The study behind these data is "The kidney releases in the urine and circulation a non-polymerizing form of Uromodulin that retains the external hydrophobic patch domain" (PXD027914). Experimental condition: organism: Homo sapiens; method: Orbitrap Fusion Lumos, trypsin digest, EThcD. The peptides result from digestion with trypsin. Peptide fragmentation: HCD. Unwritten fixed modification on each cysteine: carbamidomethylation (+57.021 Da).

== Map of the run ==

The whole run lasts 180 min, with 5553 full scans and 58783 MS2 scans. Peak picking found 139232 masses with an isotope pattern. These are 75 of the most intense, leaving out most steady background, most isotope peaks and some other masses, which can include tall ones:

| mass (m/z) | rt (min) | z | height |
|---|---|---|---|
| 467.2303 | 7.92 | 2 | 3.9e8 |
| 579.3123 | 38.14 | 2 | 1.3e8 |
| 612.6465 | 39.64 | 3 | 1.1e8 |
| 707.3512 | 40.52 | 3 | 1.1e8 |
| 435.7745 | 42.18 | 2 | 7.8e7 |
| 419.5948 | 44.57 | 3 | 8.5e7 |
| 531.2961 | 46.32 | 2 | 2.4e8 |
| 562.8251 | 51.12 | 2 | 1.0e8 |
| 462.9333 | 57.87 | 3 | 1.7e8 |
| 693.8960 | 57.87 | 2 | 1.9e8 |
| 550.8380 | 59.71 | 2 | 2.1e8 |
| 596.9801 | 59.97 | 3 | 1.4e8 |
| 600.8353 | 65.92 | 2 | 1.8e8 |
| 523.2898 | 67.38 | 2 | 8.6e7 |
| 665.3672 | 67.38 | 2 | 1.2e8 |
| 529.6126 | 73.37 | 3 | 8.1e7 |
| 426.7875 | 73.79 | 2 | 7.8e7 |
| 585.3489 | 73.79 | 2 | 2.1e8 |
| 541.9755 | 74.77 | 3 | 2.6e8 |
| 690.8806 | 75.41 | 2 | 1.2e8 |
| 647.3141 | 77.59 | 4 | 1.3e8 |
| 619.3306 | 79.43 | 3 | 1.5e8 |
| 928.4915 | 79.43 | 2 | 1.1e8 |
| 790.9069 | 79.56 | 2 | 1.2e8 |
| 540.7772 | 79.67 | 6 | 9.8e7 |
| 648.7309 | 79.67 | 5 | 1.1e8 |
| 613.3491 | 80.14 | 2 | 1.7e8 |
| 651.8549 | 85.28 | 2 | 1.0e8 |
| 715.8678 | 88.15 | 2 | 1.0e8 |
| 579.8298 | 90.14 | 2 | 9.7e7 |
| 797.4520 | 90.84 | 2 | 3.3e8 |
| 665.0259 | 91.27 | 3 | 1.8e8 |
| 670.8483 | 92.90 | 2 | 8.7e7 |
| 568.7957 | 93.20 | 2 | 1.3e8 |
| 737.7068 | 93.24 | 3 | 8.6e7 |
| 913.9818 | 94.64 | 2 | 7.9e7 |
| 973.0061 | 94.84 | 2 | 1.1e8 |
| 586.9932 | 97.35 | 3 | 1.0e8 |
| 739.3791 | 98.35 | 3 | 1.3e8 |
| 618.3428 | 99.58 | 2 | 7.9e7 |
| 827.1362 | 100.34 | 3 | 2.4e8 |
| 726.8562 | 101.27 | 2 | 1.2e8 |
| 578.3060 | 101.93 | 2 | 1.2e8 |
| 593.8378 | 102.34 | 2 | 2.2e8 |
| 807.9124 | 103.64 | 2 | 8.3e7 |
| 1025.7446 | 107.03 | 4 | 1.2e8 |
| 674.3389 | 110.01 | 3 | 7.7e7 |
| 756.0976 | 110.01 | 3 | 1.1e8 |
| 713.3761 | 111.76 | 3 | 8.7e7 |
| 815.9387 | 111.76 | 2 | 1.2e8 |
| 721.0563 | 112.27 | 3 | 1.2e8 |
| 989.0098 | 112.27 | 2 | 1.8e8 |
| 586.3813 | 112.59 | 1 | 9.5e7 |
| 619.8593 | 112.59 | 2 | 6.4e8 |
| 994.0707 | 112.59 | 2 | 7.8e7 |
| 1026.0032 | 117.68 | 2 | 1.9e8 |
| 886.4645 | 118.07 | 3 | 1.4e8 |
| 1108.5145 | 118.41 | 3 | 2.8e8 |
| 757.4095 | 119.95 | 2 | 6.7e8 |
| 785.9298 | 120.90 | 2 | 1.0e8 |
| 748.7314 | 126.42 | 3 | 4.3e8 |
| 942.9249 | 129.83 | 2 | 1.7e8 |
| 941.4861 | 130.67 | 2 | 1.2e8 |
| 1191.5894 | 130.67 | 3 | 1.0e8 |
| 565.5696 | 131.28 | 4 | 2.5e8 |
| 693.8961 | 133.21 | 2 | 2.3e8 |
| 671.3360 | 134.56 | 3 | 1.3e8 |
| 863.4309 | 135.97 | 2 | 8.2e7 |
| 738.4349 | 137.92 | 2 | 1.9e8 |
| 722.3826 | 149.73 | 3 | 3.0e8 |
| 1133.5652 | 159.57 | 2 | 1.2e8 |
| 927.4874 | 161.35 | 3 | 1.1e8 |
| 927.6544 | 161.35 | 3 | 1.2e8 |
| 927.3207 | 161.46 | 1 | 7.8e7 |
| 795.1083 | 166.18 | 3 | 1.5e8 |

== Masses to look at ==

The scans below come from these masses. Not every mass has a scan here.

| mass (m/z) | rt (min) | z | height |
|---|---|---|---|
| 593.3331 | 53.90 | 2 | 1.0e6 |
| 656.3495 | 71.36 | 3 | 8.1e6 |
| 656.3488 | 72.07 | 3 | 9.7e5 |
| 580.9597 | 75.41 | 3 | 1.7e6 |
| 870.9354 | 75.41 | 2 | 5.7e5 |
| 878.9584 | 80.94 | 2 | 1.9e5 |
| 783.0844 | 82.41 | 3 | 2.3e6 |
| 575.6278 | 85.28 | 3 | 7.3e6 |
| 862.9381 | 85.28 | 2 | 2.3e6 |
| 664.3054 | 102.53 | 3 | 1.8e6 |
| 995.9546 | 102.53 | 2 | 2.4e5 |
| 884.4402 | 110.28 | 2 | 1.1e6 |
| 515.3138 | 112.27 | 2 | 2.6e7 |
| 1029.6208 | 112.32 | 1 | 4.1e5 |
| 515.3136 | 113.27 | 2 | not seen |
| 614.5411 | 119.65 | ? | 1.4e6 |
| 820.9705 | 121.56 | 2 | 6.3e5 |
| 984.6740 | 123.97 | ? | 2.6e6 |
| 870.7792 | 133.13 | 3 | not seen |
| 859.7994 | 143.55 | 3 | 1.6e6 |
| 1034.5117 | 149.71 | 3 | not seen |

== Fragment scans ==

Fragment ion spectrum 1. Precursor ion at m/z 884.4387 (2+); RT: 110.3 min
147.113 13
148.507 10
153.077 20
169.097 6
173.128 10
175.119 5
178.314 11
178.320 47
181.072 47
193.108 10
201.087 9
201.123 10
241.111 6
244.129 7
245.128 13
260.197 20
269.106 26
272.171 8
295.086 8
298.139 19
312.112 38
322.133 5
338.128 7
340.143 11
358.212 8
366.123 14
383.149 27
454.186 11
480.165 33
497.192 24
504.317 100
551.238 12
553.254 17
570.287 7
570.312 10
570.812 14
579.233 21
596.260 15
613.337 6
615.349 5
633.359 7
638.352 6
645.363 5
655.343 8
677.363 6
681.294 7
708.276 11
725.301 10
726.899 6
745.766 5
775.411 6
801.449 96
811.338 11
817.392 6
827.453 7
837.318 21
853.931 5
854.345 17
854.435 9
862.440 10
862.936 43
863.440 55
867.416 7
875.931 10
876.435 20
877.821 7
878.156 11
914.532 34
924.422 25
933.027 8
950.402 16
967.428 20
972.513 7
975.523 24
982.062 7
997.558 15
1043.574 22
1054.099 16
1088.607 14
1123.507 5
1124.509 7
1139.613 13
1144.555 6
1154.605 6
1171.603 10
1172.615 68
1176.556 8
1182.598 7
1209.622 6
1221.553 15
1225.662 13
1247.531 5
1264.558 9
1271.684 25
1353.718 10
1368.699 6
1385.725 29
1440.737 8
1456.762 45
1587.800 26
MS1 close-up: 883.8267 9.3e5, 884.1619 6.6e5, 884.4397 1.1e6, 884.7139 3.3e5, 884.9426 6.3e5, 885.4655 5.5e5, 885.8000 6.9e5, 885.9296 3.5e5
What it could be:
- (+43.01)-HMANVEELPAEPFLK, probability 90%
Annotation: {"504.317": "y4+", "801.449": "y7+", "1172.615": "y10+", "181.072": "b1+", "1456.762": "y13+", "312.112": "b2+", "914.532": "y8+", "480.165": "b4-NH3+", "1385.725": "y12+", "383.149": "b3+", "1587.800": "y14+", "1271.684": "y11+", "497.192": "b4+", "1043.574": "y9+", "579.233": "b5-NH3+", "837.318": "b7-NH3+", "876.435": "precursor-NH3++ 13C", "260.197": "y2+", "153.077": "a1+", "967.428": "b8+", "298.139": "int(PAE)", "854.345": "b7+", "950.402": "b8-NH3+", "596.260": "b5+", "147.113": "y1+", "245.128": "int(PF)", "708.276": "b6-NH3+", "875.931": "precursor-NH3++", "725.301": "b6+", "201.087": "int(AE)", "1264.558": "b11+", "655.343": "int(PAEPFL)", "358.212": "int(PFL)", "633.359": "y5+", "1154.605": "y10-H2O+", "169.097": "int(PA)", "1368.699": "y12-NH3+", "1247.531": "b11-NH3+", "615.349": "y5-H2O+"}

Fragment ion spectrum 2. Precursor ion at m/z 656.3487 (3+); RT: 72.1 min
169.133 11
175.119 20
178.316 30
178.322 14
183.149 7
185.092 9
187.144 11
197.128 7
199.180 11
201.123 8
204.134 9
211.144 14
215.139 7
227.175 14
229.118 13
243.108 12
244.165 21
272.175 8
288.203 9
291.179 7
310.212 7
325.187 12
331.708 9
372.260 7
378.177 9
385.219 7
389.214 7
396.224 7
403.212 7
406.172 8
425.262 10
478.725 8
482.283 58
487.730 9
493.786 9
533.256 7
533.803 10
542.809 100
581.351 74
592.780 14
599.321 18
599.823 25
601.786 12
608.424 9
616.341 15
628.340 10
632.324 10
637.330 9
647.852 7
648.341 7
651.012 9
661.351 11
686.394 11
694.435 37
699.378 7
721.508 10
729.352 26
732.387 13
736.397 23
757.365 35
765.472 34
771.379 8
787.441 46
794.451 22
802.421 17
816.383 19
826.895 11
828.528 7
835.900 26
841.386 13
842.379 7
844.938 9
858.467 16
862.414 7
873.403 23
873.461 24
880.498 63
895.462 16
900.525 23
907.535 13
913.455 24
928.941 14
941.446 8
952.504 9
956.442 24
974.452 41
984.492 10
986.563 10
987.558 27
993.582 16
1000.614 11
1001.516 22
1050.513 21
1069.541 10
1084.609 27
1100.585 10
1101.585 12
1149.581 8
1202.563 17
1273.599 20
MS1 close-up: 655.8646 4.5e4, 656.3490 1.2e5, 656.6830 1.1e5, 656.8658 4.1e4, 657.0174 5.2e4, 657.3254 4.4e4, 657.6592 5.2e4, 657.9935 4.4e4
What it could be:
- RVETNESGTLDALVGHIR, probability 99%
Annotation: {"581.351": "y5+", "880.498": "y8+", "482.283": "y4+", "974.452": "b9+", "694.435": "y6+", "765.472": "y7+", "729.352": "b6+", "956.442": "b9-H2O+", "873.403": "b8+", "1273.599": "b12+", "175.119": "y1+", "816.383": "b7+", "1202.563": "b11+", "993.582": "y9+", "592.780": "b11-H2O++", "732.387": "y14-H2O++", "601.786": "b11++", "425.262": "y3+", "288.203": "y2+", "487.730": "b9++", "478.725": "b9-H2O++", "291.179": "y5++", "385.219": "b3+"}
Likely co-fragmented peptide: IWEQTYVHGVPQEPMR (3+), giving y3+ 403.212, y6+ 757.365, y8+ 913.455, y9+ 1050.513, y10+ 1149.581

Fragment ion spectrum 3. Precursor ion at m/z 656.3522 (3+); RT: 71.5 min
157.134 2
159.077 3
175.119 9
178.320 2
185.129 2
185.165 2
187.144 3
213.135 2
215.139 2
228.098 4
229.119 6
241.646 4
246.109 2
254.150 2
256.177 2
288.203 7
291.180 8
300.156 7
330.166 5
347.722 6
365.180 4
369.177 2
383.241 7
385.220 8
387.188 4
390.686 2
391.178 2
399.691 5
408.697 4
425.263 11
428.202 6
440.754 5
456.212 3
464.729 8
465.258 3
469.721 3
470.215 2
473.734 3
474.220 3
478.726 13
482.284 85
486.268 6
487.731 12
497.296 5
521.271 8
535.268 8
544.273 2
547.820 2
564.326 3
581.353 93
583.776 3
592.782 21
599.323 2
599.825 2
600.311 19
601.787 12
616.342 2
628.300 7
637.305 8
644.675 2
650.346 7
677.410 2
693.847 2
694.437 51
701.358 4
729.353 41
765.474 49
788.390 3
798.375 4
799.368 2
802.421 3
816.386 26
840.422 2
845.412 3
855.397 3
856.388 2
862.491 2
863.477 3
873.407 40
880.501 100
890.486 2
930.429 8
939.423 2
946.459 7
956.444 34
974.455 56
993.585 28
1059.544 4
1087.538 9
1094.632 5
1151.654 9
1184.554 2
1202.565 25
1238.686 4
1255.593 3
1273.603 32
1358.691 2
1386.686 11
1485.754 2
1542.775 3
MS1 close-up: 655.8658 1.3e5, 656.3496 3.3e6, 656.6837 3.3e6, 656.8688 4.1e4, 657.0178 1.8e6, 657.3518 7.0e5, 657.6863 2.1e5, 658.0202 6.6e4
The same precursor as scan 2. Shared peaks include that scan's y3+, y4+, y5+, y5++, y6+, y7+, y8+ and y9+.
What it could be:
- RVETNESGTLDALVGHIR, probability 99%
Annotation: {"880.501": "y8+", "581.353": "y5+", "482.284": "y4+", "974.455": "b9+", "694.437": "y6+", "765.474": "y7+", "729.353": "b6+", "873.407": "b8+", "956.444": "b9-H2O+", "1273.603": "b12+", "993.585": "y9+", "816.386": "b7+", "1202.565": "b11+", "592.782": "b11-H2O++", "600.311": "b5+", "478.726": "b9-H2O++", "487.731": "b9++", "601.787": "b11++", "1386.686": "b13+", "425.263": "y3+", "175.119": "y1+", "1151.654": "y11+", "1087.538": "b10+", "291.180": "y5++", "535.268": "b10-H2O++", "385.220": "b3+", "637.305": "b12++", "946.459": "a9+", "383.241": "y7++", "300.156": "int(LDA)", "628.300": "b12-H2O++", "650.346": "precursor-H2O+++", "288.203": "y2+", "229.119": "int(VE)", "428.202": "b8-H2O++", "347.722": "y6++", "486.268": "b4+", "399.691": "b7-H2O++", "440.754": "y8++", "330.166": "int(VET)", "1094.632": "y10+", "497.296": "y9++", "387.188": "int(GTLD)", "701.358": "a6+", "1238.686": "y12+", "1059.544": "a10+", "365.180": "b6++", "241.646": "y4++", "408.697": "b7++", "798.375": "b7-H2O+", "228.098": "int(SGT-H2O)", "187.144": "int(TL-CO)", "863.477": "y8-NH3+", "845.412": "a8+", "465.258": "y4-NH3+", "564.326": "y5-NH3+", "788.390": "a7+", "1255.593": "b12-H2O+", "1542.775": "b15+", "159.077": "int(GT)", "855.397": "b8-H2O+", "256.177": "b2+", "544.273": "b10++", "856.388": "b8-NH3+", "1358.691": "a13+", "1184.554": "b11-H2O+", "547.820": "y10++", "157.134": "int(AL-CO)", "246.109": "int(SGT)", "862.491": "y8-H2O+", "1485.754": "b14+", "213.135": "y3++", "693.847": "b13++", "215.139": "int(TL)", "677.410": "y6-NH3+", "840.422": "b16++", "185.129": "int(AL)"}

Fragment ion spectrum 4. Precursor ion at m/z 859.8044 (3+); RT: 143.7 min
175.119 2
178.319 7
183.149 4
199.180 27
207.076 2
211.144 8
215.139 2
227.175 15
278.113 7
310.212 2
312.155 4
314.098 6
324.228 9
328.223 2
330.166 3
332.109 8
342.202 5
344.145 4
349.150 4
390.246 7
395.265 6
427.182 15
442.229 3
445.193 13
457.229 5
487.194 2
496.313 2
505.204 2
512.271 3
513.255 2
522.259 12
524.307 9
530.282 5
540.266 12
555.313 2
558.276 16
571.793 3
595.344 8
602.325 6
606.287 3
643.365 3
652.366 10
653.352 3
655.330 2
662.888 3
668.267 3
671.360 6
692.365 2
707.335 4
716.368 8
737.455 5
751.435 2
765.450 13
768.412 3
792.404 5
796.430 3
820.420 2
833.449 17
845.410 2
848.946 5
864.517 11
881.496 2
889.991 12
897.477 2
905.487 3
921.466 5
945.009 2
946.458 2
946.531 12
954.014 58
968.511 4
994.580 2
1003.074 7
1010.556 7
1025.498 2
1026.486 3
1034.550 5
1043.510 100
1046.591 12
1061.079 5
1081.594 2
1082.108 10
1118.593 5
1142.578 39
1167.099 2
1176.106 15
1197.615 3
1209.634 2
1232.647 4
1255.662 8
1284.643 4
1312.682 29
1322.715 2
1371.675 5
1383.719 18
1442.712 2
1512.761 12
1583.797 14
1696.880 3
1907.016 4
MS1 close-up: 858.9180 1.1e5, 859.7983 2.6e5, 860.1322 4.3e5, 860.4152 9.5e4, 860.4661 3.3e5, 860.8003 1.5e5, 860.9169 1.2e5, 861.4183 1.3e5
What it could be:
- ILDDTLPLLAEAGIVPTENPDKSR, probability 90%
Annotation: {"1043.510": "y9+", "954.014": "y18++", "1142.578": "y10+", "1312.682": "y12+", "199.180": "a2+", "1383.719": "y13+", "558.276": "b5+", "1176.106": "y22++", "227.175": "b2+", "1583.797": "y15+", "445.193": "int(LDDT)", "540.266": "b5-H2O+", "1512.761": "y14+", "522.259": "y9++", "324.228": "int(LPL)", "524.307": "int(PLLAE)", "332.109": "int(DDT)", "595.344": "int(PLLAEA)", "211.144": "int(LP)", "1255.662": "y11+", "716.368": "y6+", "1010.556": "y19++", "390.246": "y3+", "602.325": "y5+", "671.360": "b6+", "314.098": "int(DDT-H2O)", "395.265": "int(PLLA)", "792.404": "y15++", "848.946": "y16++", "342.202": "b3+", "530.282": "a5+", "1061.079": "y20++", "457.229": "b4+", "1118.593": "y21++", "183.149": "int(LP-CO)", "312.155": "int(DTL-H2O)", "1907.016": "y18+", "1232.647": "y23++", "344.145": "int(LDD)", "653.352": "b6-H2O+", "1696.880": "y16+", "643.365": "a6+", "571.793": "y10++", "905.487": "y17++", "330.166": "int(DTL)", "768.412": "b7+", "1026.486": "y9-NH3+", "1322.715": "b13+", "945.009": "y18-H2O++", "215.139": "int(TL)", "845.410": "y7+", "692.365": "y13++", "1025.498": "y9-H2O+", "946.458": "y8+", "310.212": "int(IVP)", "1167.099": "y22-H2O++", "881.496": "b8+", "175.119": "y1+", "513.255": "y9-H2O++", "994.580": "b9+"}

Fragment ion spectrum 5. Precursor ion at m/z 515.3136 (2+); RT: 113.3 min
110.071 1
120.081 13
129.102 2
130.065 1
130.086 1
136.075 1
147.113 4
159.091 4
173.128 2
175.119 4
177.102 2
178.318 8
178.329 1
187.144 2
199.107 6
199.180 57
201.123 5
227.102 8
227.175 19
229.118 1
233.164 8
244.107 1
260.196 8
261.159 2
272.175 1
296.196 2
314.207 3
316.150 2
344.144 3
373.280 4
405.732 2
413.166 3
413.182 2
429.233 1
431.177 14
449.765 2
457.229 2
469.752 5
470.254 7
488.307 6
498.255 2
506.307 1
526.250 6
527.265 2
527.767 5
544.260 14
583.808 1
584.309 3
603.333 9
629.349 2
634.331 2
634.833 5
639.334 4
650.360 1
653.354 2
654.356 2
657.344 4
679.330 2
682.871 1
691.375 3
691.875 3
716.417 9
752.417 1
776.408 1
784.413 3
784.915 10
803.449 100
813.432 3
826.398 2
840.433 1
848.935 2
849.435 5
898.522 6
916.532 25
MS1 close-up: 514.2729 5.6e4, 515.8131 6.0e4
What it could be:
- ILSLDDIIK, probability 99%
Annotation: {"803.449": "y7+", "199.180": "a2+", "916.532": "y8+", "227.175": "b2+", "431.177": "int(SLDD)", "716.417": "y6+", "603.333": "y5+", "260.196": "y2+", "488.307": "y4+", "898.522": "y8-H2O+", "201.123": "int(LS)", "373.280": "y3+", "147.113": "y1+", "639.334": "b6-H2O+", "657.344": "b6+", "314.207": "b3+", "344.144": "int(LDD)", "129.102": "y1-H2O+", "457.229": "int(LDDI)", "173.128": "int(LS-CO)", "296.196": "b3-H2O+", "629.349": "a6+", "316.150": "int(SLD)", "449.765": "y8-H2O++", "429.233": "int(LSLD)", "229.118": "int(LD)", "130.086": "y1-NH3+", "506.307": "precursor-H2O++", "752.417": "b7-H2O+"}

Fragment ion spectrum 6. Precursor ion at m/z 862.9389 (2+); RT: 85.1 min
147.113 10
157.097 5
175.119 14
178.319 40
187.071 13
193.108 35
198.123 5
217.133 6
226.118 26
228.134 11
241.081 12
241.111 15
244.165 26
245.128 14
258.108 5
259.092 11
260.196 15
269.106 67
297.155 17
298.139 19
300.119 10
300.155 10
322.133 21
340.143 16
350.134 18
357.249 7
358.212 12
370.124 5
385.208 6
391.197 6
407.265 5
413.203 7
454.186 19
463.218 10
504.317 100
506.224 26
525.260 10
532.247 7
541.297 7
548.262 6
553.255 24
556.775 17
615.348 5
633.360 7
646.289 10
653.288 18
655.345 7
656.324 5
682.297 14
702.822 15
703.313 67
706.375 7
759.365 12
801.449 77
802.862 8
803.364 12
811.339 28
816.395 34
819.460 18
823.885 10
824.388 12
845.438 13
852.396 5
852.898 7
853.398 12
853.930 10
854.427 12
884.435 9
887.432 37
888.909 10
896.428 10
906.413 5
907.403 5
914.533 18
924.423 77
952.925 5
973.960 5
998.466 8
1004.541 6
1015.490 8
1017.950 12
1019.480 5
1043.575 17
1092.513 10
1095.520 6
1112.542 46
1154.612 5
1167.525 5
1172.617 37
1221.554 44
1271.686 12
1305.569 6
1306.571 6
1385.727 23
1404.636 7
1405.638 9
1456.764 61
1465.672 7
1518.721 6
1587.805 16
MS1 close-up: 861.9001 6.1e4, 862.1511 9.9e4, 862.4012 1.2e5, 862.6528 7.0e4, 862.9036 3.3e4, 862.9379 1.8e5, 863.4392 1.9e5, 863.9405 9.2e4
Against scan 1, this peptide measures about 43.00 Da lighter. The peaks in common include that scan's y7+, y8+, y9+, y10+, y11+, y12+, y13+ and y14+. Shifted by that mass: that scan's b2+ to 269.106, b3+ to 340.143, b4+ to 454.186, b5+ to 553.255, b6+ to 682.297.
What it could be:
- HMANVEELPAEPFLK, probability 99%
Annotation: {"504.317": "y4+", "924.423": "b8+", "801.449": "y7+", "269.106": "b2+", "1456.764": "y13+", "1221.554": "b11+", "1172.617": "y10+", "811.339": "b7+", "553.255": "b5+", "1385.727": "y12+", "322.133": "b3-H2O+", "454.186": "b4+", "298.139": "int(PAE)", "914.533": "y8+", "1043.575": "y9+", "1587.805": "y14+", "340.143": "b3+", "241.111": "a2+", "260.196": "y2+", "245.128": "int(PF)", "682.297": "b6+", "1271.686": "y11+", "241.081": "int(EE-H2O)", "358.212": "int(PFL)", "854.427": "precursor-NH3++", "259.092": "int(EE)", "896.428": "a8+", "1092.513": "b10+", "525.260": "a5+", "147.113": "y1+", "853.930": "precursor-H2O++", "633.360": "y5+", "655.345": "int(PAEPFL)", "1465.672": "b13+", "217.133": "int(PF-CO)", "906.413": "b8-H2O+", "407.265": "y3+", "615.348": "y5-H2O+", "907.403": "b8-NH3+", "1154.612": "y10-H2O+"}
Likely co-fragmented peptide: DAIPSDLKPHDENGDVIEEEEPQALGNNQDR (4+), giving y1+ 175.119, b2+ 187.071, b3+ 300.155, y4+ 532.247, y5+ 646.289, y6+ 703.313, y7+ 816.395, y8+ 887.432, y9+ 1015.490, y10+ 1112.542

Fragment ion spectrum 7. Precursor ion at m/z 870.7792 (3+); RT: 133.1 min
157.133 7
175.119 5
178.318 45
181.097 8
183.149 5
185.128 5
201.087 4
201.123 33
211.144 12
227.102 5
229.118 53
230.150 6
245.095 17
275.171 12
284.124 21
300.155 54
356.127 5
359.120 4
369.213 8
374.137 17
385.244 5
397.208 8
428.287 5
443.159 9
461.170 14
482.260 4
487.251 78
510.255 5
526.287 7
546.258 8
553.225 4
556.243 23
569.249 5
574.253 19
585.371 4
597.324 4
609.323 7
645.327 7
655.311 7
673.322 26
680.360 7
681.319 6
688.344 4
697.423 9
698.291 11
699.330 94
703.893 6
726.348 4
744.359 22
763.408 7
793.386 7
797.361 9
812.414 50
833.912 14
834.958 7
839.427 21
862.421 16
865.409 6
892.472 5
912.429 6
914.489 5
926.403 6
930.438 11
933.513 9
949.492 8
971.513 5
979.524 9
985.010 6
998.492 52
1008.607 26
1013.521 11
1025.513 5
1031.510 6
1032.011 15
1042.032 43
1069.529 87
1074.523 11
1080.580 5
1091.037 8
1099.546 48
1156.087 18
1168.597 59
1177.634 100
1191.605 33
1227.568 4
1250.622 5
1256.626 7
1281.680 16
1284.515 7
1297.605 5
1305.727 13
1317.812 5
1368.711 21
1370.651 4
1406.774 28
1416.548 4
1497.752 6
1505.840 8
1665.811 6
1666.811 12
What it could be:
- VEALDGGANDYVTKPFGIQEFLAR, probability 99%
Annotation: {"1177.634": "y10+", "300.155": "b3+", "229.118": "b2+", "1099.546": "y20++", "1042.032": "y19++", "1191.605": "y22++", "201.123": "a2+", "1406.774": "y12+", "1156.087": "y21++", "1305.727": "y11+", "1013.521": "y18++", "933.513": "y8+", "949.492": "y16++", "1091.037": "y20-NH3++", "1505.840": "y13+", "834.958": "y14++", "763.408": "y6+", "985.010": "y17++", "703.893": "y12++", "510.255": "b5-H2O+", "892.472": "y15++", "1080.580": "y9+", "175.119": "y1+"}
Likely co-fragmented peptide: M(+15.99)PESLVAWLPDPDGAK (2+), giving b2+ 245.095, y3+ 275.171, b3+ 374.137, b4+ 461.170, y5+ 487.251, b5+ 574.253, b6+ 673.322, y7+ 699.330, b7+ 744.359, y8+ 812.414, b8+ 930.438, y9+ 998.492, y10+ 1069.529, y11+ 1168.597, y12+ 1281.680, y13+ 1368.711, y14+ 1497.752

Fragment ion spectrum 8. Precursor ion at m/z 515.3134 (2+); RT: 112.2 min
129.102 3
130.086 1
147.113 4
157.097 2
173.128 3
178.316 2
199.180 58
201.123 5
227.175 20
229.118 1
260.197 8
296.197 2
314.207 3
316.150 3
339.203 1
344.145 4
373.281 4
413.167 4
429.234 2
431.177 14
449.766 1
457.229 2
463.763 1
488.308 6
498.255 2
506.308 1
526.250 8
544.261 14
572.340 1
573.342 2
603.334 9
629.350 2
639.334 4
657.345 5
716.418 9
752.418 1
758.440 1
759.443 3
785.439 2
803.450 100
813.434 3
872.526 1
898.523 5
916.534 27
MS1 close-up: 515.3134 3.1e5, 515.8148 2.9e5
The same precursor as scan 5. The peaks in common include scan 5's y1+, y2+, y3+, y4+, y5+, y6+, y7+ and y8+.
What it could be:
- ILSLDDIIK, probability 99%
Annotation: {"803.450": "y7+", "199.180": "a2+", "916.534": "y8+", "227.175": "b2+", "431.177": "int(SLDD)", "716.418": "y6+", "603.334": "y5+", "260.197": "y2+", "488.308": "y4+", "657.345": "b6+", "898.523": "y8-H2O+", "201.123": "int(LS)", "373.281": "y3+", "344.145": "int(LDD)", "147.113": "y1+", "639.334": "b6-H2O+", "173.128": "int(LS-CO)", "129.102": "y1-H2O+", "314.207": "b3+", "316.150": "int(SLD)", "629.350": "a6+", "457.229": "int(LDDI)", "296.197": "b3-H2O+", "785.439": "y7-H2O+", "429.234": "int(LSLD)", "752.418": "b7-H2O+", "506.308": "precursor-H2O++", "130.086": "y1-NH3+", "229.118": "int(LD)", "449.766": "y8-H2O++"}

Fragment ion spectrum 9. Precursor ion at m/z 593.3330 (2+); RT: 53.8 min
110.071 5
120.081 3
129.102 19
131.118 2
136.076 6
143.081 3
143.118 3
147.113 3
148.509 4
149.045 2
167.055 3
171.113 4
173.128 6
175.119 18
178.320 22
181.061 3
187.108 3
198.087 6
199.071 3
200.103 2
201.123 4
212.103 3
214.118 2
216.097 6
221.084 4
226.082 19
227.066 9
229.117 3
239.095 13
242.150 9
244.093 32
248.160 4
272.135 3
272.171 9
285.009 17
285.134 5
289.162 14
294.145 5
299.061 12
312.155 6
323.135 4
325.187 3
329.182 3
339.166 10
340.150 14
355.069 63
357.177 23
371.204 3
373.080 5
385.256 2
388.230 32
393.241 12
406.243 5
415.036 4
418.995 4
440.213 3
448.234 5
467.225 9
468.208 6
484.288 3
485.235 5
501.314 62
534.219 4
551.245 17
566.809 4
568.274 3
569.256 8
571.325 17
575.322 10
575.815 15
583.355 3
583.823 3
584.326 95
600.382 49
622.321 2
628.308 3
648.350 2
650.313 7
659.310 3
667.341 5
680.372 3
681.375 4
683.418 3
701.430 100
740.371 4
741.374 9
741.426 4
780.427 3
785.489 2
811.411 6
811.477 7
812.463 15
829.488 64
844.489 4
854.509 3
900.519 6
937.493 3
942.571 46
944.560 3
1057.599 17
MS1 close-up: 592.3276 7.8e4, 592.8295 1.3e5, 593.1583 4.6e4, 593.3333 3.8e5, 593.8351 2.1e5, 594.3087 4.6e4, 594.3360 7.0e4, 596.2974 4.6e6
What it could be:
- QDLQTVIVNR, probability 99%
Annotation: {"701.430": "y6+", "584.326": "precursor-H2O++", "829.488": "y7+", "501.314": "y4+", "600.382": "y5+", "942.571": "y8+", "388.230": "y3+", "244.093": "b2+", "357.177": "b3+", "226.082": "b2-H2O+", "175.119": "y1+", "1057.599": "y9+", "812.463": "y7-NH3+", "340.150": "b3-NH3+", "289.162": "y2+", "339.166": "b3-H2O+", "227.066": "b2-NH3+", "242.150": "int(LQ)", "467.225": "b4-H2O+", "569.256": "b5-NH3+", "811.477": "y7-H2O+", "216.097": "a2+", "173.128": "int(TV-CO)", "468.208": "b4-NH3+", "485.235": "b4+", "667.341": "b6-H2O+", "406.243": "y7-H2O++", "201.123": "int(TV)", "780.427": "b7-H2O+", "229.117": "int(DL)", "683.418": "y6-H2O+", "568.274": "b5-H2O+", "484.288": "y4-NH3+", "272.135": "y2-NH3+", "371.204": "y3-NH3+", "329.182": "a3+", "583.355": "y5-NH3+", "214.118": "int(VN)"}

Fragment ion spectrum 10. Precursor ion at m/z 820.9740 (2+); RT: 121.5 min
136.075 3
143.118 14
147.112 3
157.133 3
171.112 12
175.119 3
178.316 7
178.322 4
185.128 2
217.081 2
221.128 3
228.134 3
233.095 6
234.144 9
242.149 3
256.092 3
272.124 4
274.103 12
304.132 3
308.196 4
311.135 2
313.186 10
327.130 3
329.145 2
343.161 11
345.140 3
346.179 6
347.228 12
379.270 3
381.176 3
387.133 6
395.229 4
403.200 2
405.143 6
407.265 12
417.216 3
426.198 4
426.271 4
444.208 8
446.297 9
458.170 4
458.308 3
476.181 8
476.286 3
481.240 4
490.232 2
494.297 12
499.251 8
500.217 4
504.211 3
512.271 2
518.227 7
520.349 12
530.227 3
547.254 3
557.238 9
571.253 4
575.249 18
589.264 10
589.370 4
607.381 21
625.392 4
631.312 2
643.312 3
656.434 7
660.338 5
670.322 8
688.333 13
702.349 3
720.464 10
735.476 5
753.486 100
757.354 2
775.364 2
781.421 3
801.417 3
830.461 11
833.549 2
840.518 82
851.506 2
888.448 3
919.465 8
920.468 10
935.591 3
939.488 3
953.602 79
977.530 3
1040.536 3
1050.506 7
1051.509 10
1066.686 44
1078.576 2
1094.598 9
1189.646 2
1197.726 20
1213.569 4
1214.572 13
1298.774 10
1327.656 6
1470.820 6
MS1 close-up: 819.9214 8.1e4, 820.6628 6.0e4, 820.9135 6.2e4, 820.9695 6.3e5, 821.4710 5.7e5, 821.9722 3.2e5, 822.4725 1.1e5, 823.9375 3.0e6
What it could be:
- AVGDTMIISPPLVISK, probability 90%
Annotation: {"753.486": "y7+", "840.518": "y8+", "953.602": "y9+", "1066.686": "y10+", "607.381": "int(PPLVIS)", "1197.726": "y11+", "575.249": "b6+", "143.118": "a2+", "688.333": "b7+", "347.228": "y3+", "407.265": "int(PPLV)", "520.349": "int(PPLVI)", "274.103": "int(GDT)", "171.112": "b2+", "343.161": "b4+", "1298.774": "y12+", "557.238": "b6-H2O+", "234.144": "y2+", "446.297": "y4+", "444.208": "b5+", "670.322": "b7-H2O+", "656.434": "y6+", "233.095": "int(TM)", "346.179": "int(TMI)", "405.143": "int(GDTM)", "1470.820": "y14+", "735.476": "y7-H2O+", "660.338": "a7+", "395.229": "int(ISPP)", "426.198": "b5-H2O+", "308.196": "int(PPL)", "272.124": "int(VGD)", "228.134": "b3+", "256.092": "int(GDT-H2O)", "147.112": "y1+", "888.448": "b9+", "547.254": "a6+", "801.417": "b8+", "935.591": "y9-H2O+", "217.081": "int(DT)"}

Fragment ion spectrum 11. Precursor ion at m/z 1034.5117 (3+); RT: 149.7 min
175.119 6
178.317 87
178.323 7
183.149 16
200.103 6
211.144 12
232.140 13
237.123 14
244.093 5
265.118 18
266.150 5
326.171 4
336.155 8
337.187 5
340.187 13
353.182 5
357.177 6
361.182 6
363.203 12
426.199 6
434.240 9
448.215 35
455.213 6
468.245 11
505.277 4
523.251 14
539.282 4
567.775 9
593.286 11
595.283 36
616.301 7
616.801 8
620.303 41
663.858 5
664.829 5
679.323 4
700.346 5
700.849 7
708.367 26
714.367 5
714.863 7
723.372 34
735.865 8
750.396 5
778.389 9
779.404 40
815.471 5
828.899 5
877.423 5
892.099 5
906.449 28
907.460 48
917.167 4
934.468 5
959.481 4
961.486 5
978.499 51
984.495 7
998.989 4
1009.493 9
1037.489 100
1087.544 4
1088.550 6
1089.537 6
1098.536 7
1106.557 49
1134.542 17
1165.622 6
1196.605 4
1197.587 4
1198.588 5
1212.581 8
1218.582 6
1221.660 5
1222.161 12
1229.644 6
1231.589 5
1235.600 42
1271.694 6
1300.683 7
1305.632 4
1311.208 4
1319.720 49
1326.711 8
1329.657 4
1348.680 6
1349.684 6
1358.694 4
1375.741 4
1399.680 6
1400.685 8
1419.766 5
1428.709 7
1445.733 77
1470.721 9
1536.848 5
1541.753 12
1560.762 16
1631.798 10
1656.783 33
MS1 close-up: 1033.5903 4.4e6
What it could be:
- AMLEPHVQMPPPAAADPLEQAQALFSEGR, probability 99%
Annotation: {"1037.489": "b9+", "1445.733": "y13+", "978.499": "y9+", "1106.557": "y10+", "907.460": "y8+", "1235.600": "y11+", "779.404": "y7+", "595.283": "y5+", "448.215": "y4+", "723.372": "y13++", "1656.783": "b16+", "906.449": "b8+", "708.367": "y6+", "1134.542": "b10+", "183.149": "int(PL-CO)", "1560.762": "y14+", "523.251": "int(PPAAAD)", "340.187": "int(LEP)", "232.140": "y2+", "1541.753": "b15+", "211.144": "int(PL)", "363.203": "int(PPPA)", "593.286": "int(PHVQM)", "468.245": "int(PLEQ)", "1631.798": "y15+", "778.389": "b7+", "1009.493": "a9+", "1470.721": "b14+", "567.775": "b10++", "434.240": "int(PPPAA)", "616.801": "b11++ 13C", "1400.685": "b13+ 13C", "735.865": "b14++", "616.301": "b11++", "984.495": "y19++", "1098.536": "y21++", "1428.709": "y13-NH3+", "714.863": "y13-NH3++", "700.849": "b13++ 13C", "1349.684": "y12+ 13C", "1348.680": "y12+", "1218.582": "y11-NH3+", "1089.537": "y10-NH3+", "1399.680": "b13+", "361.182": "y3+", "175.119": "y1+", "455.213": "int(DPLE)", "1088.550": "y10-H2O+", "200.103": "int(QA)", "426.199": "int(PAAAD)", "664.829": "b12++", "750.396": "a7+", "337.187": "int(PPAA)", "700.346": "b13++", "1231.589": "b11+", "266.150": "int(PPA)", "828.899": "b16++", "714.367": "y13-H2O++", "877.423": "b17++", "505.277": "int(PPPAAA)", "539.282": "int(PLEQA)", "679.323": "b6+", "1197.587": "b23++", "326.171": "int(DPL)"}

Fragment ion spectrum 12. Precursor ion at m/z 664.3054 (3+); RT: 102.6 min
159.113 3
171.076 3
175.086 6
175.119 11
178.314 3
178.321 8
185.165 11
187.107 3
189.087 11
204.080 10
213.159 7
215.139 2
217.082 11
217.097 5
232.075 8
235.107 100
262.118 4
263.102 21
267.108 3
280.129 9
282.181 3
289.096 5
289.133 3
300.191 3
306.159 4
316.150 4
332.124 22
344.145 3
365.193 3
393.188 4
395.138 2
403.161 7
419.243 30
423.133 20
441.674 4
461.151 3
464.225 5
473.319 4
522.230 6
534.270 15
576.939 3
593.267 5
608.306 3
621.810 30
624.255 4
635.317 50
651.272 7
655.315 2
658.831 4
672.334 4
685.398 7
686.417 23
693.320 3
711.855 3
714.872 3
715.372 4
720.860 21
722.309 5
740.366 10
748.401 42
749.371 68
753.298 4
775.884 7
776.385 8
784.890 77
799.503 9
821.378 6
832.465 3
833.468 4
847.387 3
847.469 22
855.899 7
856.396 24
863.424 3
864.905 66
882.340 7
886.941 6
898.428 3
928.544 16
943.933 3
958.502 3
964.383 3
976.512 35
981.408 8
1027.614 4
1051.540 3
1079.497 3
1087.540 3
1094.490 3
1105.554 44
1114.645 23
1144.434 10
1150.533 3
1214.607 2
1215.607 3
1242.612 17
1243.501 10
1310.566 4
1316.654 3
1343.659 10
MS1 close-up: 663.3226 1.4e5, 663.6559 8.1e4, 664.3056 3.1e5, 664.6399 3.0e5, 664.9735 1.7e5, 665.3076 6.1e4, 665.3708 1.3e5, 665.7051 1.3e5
What it could be:
- DFCAGPTHEEVITDLMR, probability 99%
Annotation: {"235.107": "a2+", "784.890": "y14++", "749.371": "y13++", "864.905": "y15++", "635.317": "y5+", "1105.554": "y9+", "748.401": "y6+", "976.512": "y8+", "419.243": "y3+", "621.810": "y10++", "856.396": "y15-NH3++", "847.469": "y7+", "720.860": "y12++", "263.102": "b2+", "423.133": "b3+", "1242.612": "y10+", "534.270": "y4+", "175.119": "y1+", "185.165": "int(VI-CO)", "1243.501": "b11+", "1343.659": "y11+", "204.080": "int(CA-CO)", "740.366": "y13-H2O++", "1144.434": "b10+", "776.385": "y14-H2O++ 13C", "232.075": "int(CA)", "775.884": "y14-H2O++", "213.159": "int(VI)", "855.899": "y15-H2O++", "289.096": "int(CAG)", "393.188": "int(GPTH)", "306.159": "y2+", "672.334": "y11++", "267.108": "int(HE)", "711.855": "y12-H2O++", "1087.540": "y9-H2O+", "576.939": "y15+++", "693.320": "int(PTHEEV)", "958.502": "y8-H2O+", "289.133": "y2-NH3+", "395.138": "a3+", "215.139": "int(IT)"}
Likely co-fragmented peptide: SEEDVLTYAM(+15.99)FPDIGRK (3+), giving b2+ 217.082, b4+ 461.151, y4+ 473.319, y6+ 685.398, y7+ 832.465

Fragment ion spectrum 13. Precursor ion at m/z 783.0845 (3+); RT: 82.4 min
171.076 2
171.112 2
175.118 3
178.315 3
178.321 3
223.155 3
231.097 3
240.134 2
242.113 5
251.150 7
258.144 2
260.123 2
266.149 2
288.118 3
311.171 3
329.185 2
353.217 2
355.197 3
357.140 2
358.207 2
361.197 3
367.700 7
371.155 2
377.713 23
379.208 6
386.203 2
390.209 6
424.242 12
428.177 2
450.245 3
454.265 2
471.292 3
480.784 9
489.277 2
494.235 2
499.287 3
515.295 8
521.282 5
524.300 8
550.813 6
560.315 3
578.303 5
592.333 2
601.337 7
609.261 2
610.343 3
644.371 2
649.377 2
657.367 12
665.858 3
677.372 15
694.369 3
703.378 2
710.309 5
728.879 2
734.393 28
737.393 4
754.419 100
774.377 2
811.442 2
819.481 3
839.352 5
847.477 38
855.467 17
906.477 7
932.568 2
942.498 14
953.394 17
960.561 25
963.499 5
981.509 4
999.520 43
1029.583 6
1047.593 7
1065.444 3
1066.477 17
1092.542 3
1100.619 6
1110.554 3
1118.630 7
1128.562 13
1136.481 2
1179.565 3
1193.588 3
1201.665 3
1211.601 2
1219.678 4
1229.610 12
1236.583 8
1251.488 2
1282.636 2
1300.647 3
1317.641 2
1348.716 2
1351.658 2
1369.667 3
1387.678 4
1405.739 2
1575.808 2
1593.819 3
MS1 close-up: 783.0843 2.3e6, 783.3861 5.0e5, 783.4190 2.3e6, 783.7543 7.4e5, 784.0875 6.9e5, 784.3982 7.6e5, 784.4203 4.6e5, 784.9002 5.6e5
What it could be:
- HLQAAGVGLLSATEGSTPPAVSGAR, probability 99%
Annotation: {"754.419": "y8+", "999.520": "y11+", "847.477": "b9+", "734.393": "b8+", "960.561": "b10+", "377.713": "y8++", "855.467": "y9+", "677.372": "b7+", "942.498": "y10+", "1128.562": "y12+", "424.242": "b9++", "1229.610": "y13+", "657.367": "y7+", "480.784": "b10++", "524.300": "b11++", "515.295": "b11-H2O++", "1118.630": "b12+", "1047.593": "b11+", "367.700": "b8++", "251.150": "b2+", "601.337": "b13-H2O++", "1029.583": "b11-H2O+", "379.208": "b3+", "390.209": "y4+", "1100.619": "b12-H2O+", "550.813": "b12-H2O++", "521.282": "b5+", "242.113": "int(SAT-H2O)", "578.303": "b6+", "1387.678": "y15+", "981.509": "y11-H2O+", "1219.678": "b13+", "737.393": "y8-NH3+", "288.118": "int(TEG)", "1110.554": "y12-H2O+", "223.155": "a2+", "231.097": "int(TE)", "610.343": "b13++", "819.481": "a9+", "450.245": "b4+", "1593.819": "b17+", "175.118": "y1+", "1201.665": "b13-H2O+", "665.858": "b14-H2O++", "1300.647": "y14+", "1369.667": "y15-H2O+", "361.197": "b3-H2O+", "355.197": "int(PAVS)", "694.369": "b15-H2O++", "560.315": "y6+", "171.112": "int(GL)", "1575.808": "b17-H2O+", "240.134": "int(AVS-H2O)", "1405.739": "b15+", "489.277": "y5+", "649.377": "a7+", "258.144": "int(AVS)", "329.185": "y7++", "703.378": "b15++", "1348.716": "b14+", "1282.636": "y14-H2O+", "260.123": "int(SAT)", "1211.601": "y13-H2O+", "932.568": "a10+", "266.149": "int(PPA)"}

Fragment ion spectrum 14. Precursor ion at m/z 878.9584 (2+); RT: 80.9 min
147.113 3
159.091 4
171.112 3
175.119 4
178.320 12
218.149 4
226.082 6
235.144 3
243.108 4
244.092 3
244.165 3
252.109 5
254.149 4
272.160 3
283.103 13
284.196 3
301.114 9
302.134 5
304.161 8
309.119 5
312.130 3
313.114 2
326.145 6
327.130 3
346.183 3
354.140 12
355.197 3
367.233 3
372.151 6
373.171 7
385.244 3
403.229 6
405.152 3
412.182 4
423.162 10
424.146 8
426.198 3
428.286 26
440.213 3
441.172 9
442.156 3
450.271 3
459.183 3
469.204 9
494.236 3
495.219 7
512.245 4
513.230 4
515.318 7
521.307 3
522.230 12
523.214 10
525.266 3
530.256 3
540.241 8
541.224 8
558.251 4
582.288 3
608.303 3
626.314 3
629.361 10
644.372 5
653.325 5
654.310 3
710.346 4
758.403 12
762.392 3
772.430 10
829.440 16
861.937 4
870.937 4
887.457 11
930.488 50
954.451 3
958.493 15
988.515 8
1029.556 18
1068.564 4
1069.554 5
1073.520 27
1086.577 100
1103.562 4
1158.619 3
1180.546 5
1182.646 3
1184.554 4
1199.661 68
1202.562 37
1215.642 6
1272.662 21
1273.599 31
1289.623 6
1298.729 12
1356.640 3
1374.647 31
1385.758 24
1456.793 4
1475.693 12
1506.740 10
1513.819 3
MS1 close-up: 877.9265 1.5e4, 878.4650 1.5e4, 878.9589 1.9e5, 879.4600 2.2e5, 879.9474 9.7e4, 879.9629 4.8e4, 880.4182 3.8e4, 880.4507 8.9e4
What it could be:
- ENGASVLGVTAENSPLAK, probability 99%
Annotation: {"1086.577": "y11+", "1199.661": "y12+", "930.488": "y9+", "428.286": "y4+", "1385.758": "y14+", "1029.556": "y10+", "829.440": "y8+", "283.103": "b3-H2O+", "1298.729": "y13+", "758.403": "y7+", "354.140": "b4-H2O+", "629.361": "y6+", "441.172": "b5-H2O+", "301.114": "b3+", "541.224": "b6-NH3+", "540.241": "b6-H2O+", "515.318": "y5+", "226.082": "b2-H2O+", "372.151": "b4+", "1069.554": "y11-NH3+", "302.134": "int(TAE)", "653.325": "b7-H2O+", "218.149": "y2+", "1456.793": "y15+", "710.346": "b8-H2O+", "243.108": "int(NGA)", "1068.564": "y11-H2O+", "254.149": "int(VTA-H2O)", "558.251": "b6+", "272.160": "int(VTA)", "442.156": "b5-NH3+", "530.256": "a6+", "171.112": "int(LG)", "244.092": "b2+", "654.310": "b7-NH3+", "1513.819": "y16+", "147.113": "y1+", "459.183": "b5+"}

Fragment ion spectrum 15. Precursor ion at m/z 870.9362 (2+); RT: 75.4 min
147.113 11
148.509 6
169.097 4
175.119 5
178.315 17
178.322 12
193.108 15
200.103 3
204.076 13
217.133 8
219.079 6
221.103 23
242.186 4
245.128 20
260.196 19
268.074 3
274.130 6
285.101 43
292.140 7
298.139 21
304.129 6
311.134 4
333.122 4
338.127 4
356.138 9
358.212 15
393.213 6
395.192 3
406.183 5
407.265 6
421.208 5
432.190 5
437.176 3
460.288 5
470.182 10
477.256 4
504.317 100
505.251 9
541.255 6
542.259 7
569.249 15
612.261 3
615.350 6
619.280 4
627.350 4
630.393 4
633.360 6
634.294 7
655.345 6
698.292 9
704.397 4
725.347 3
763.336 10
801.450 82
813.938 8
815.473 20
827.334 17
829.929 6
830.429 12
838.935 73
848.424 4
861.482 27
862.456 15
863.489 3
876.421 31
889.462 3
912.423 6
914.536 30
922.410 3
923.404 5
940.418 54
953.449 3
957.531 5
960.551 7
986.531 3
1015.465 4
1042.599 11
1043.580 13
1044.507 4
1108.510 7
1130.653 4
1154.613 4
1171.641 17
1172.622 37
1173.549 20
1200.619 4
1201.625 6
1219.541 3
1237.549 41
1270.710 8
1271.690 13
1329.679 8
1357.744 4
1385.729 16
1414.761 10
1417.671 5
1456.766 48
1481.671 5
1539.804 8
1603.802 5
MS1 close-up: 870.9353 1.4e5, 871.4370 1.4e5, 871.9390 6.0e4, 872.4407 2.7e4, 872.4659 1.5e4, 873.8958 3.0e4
Relative to scan 6, this peptide measures about 15.99 Da heavier. Recurring here: that scan's y5+, y7+, y8+, y9+, y10+, y11+, y12+ and y13+. Moved by the same mass: that scan's b2+ to 285.101, b3+ to 356.138, b4+ to 470.182, b5+ to 569.249, b6+ to 698.292.
What it could be:
- HM(+15.99)ANVEELPAEPFLK, probability 99%
Annotation: {"504.317": "y4+", "801.450": "y7+", "838.935": "precursor-CH4SO++", "940.418": "b8+", "1456.766": "y13+", "285.101": "b2+", "1237.549": "b11+", "1172.622": "y10+", "876.421": "b8-CH4SO+", "914.536": "y8+", "221.103": "b2-CH4SO+", "298.139": "int(PAE)", "245.128": "int(PF)", "1173.549": "b11-CH4SO+", "260.196": "y2+", "827.334": "b7+", "1385.729": "y12+", "358.212": "int(PFL)", "569.249": "b5+", "1271.690": "y11+", "1043.580": "y9+", "147.113": "y1+", "763.336": "b7-CH4SO+", "470.182": "b4+", "505.251": "b5-CH4SO+", "698.292": "b6+", "356.138": "b3+", "1539.804": "y14-CH4SO+", "217.133": "int(PF-CO)", "634.294": "b6-CH4SO+", "542.259": "int(PAEPF)", "1108.510": "b10+", "292.140": "b3-CH4SO+", "633.360": "y5+", "219.079": "int(M(+15.99)A)", "407.265": "y3+", "541.255": "a5+", "912.423": "a8+", "615.350": "y5-H2O+", "655.345": "int(PAEPFL)", "1603.802": "y14+", "406.183": "b4-CH4SO+", "1481.671": "b13+", "1417.671": "b13-CH4SO+", "432.190": "int(M(+15.99)ANV)", "169.097": "int(PA)", "1044.507": "b10-CH4SO+", "1154.613": "y10-H2O+", "338.127": "b3-H2O+", "619.280": "b11++", "704.397": "y6+", "242.186": "y2-H2O+", "333.122": "int(M(+15.99)AN)", "395.192": "int(PAEP)", "1219.541": "b11-H2O+", "922.410": "b8-H2O+"}

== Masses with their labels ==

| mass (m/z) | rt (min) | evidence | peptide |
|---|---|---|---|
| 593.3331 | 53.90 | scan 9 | QDLQTVIVNR |
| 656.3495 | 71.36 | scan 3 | RVETNESGTLDALVGHIR |
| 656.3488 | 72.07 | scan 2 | RVETNESGTLDALVGHIR |
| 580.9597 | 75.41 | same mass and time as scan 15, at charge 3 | HM(+15.99)ANVEELPAEPFLK |
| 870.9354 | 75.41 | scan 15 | HM(+15.99)ANVEELPAEPFLK |
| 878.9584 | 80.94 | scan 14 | ENGASVLGVTAENSPLAK |
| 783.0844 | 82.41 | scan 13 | HLQAAGVGLLSATEGSTPPAVSGAR |
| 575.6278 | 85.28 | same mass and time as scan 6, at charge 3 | HMANVEELPAEPFLK |
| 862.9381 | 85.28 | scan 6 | HMANVEELPAEPFLK |
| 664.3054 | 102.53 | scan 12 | DFCAGPTHEEVITDLMR |
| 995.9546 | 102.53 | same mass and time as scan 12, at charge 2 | DFCAGPTHEEVITDLMR |
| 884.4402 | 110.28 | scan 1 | (+43.01)-HMANVEELPAEPFLK |
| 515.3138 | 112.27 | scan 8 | ILSLDDIIK |
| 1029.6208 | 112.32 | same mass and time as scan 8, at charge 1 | ILSLDDIIK |
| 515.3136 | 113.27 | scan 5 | ILSLDDIIK |
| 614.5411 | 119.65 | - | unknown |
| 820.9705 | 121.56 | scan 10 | AVGDTMIISPPLVISK |
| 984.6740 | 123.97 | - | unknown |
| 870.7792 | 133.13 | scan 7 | VEALDGGANDYVTKPFGIQEFLAR |
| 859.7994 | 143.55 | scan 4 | ILDDTLPLLAEAGIVPTENPDKSR |
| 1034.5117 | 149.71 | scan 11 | AMLEPHVQMPPPAAADPLEQAQALFSEGR |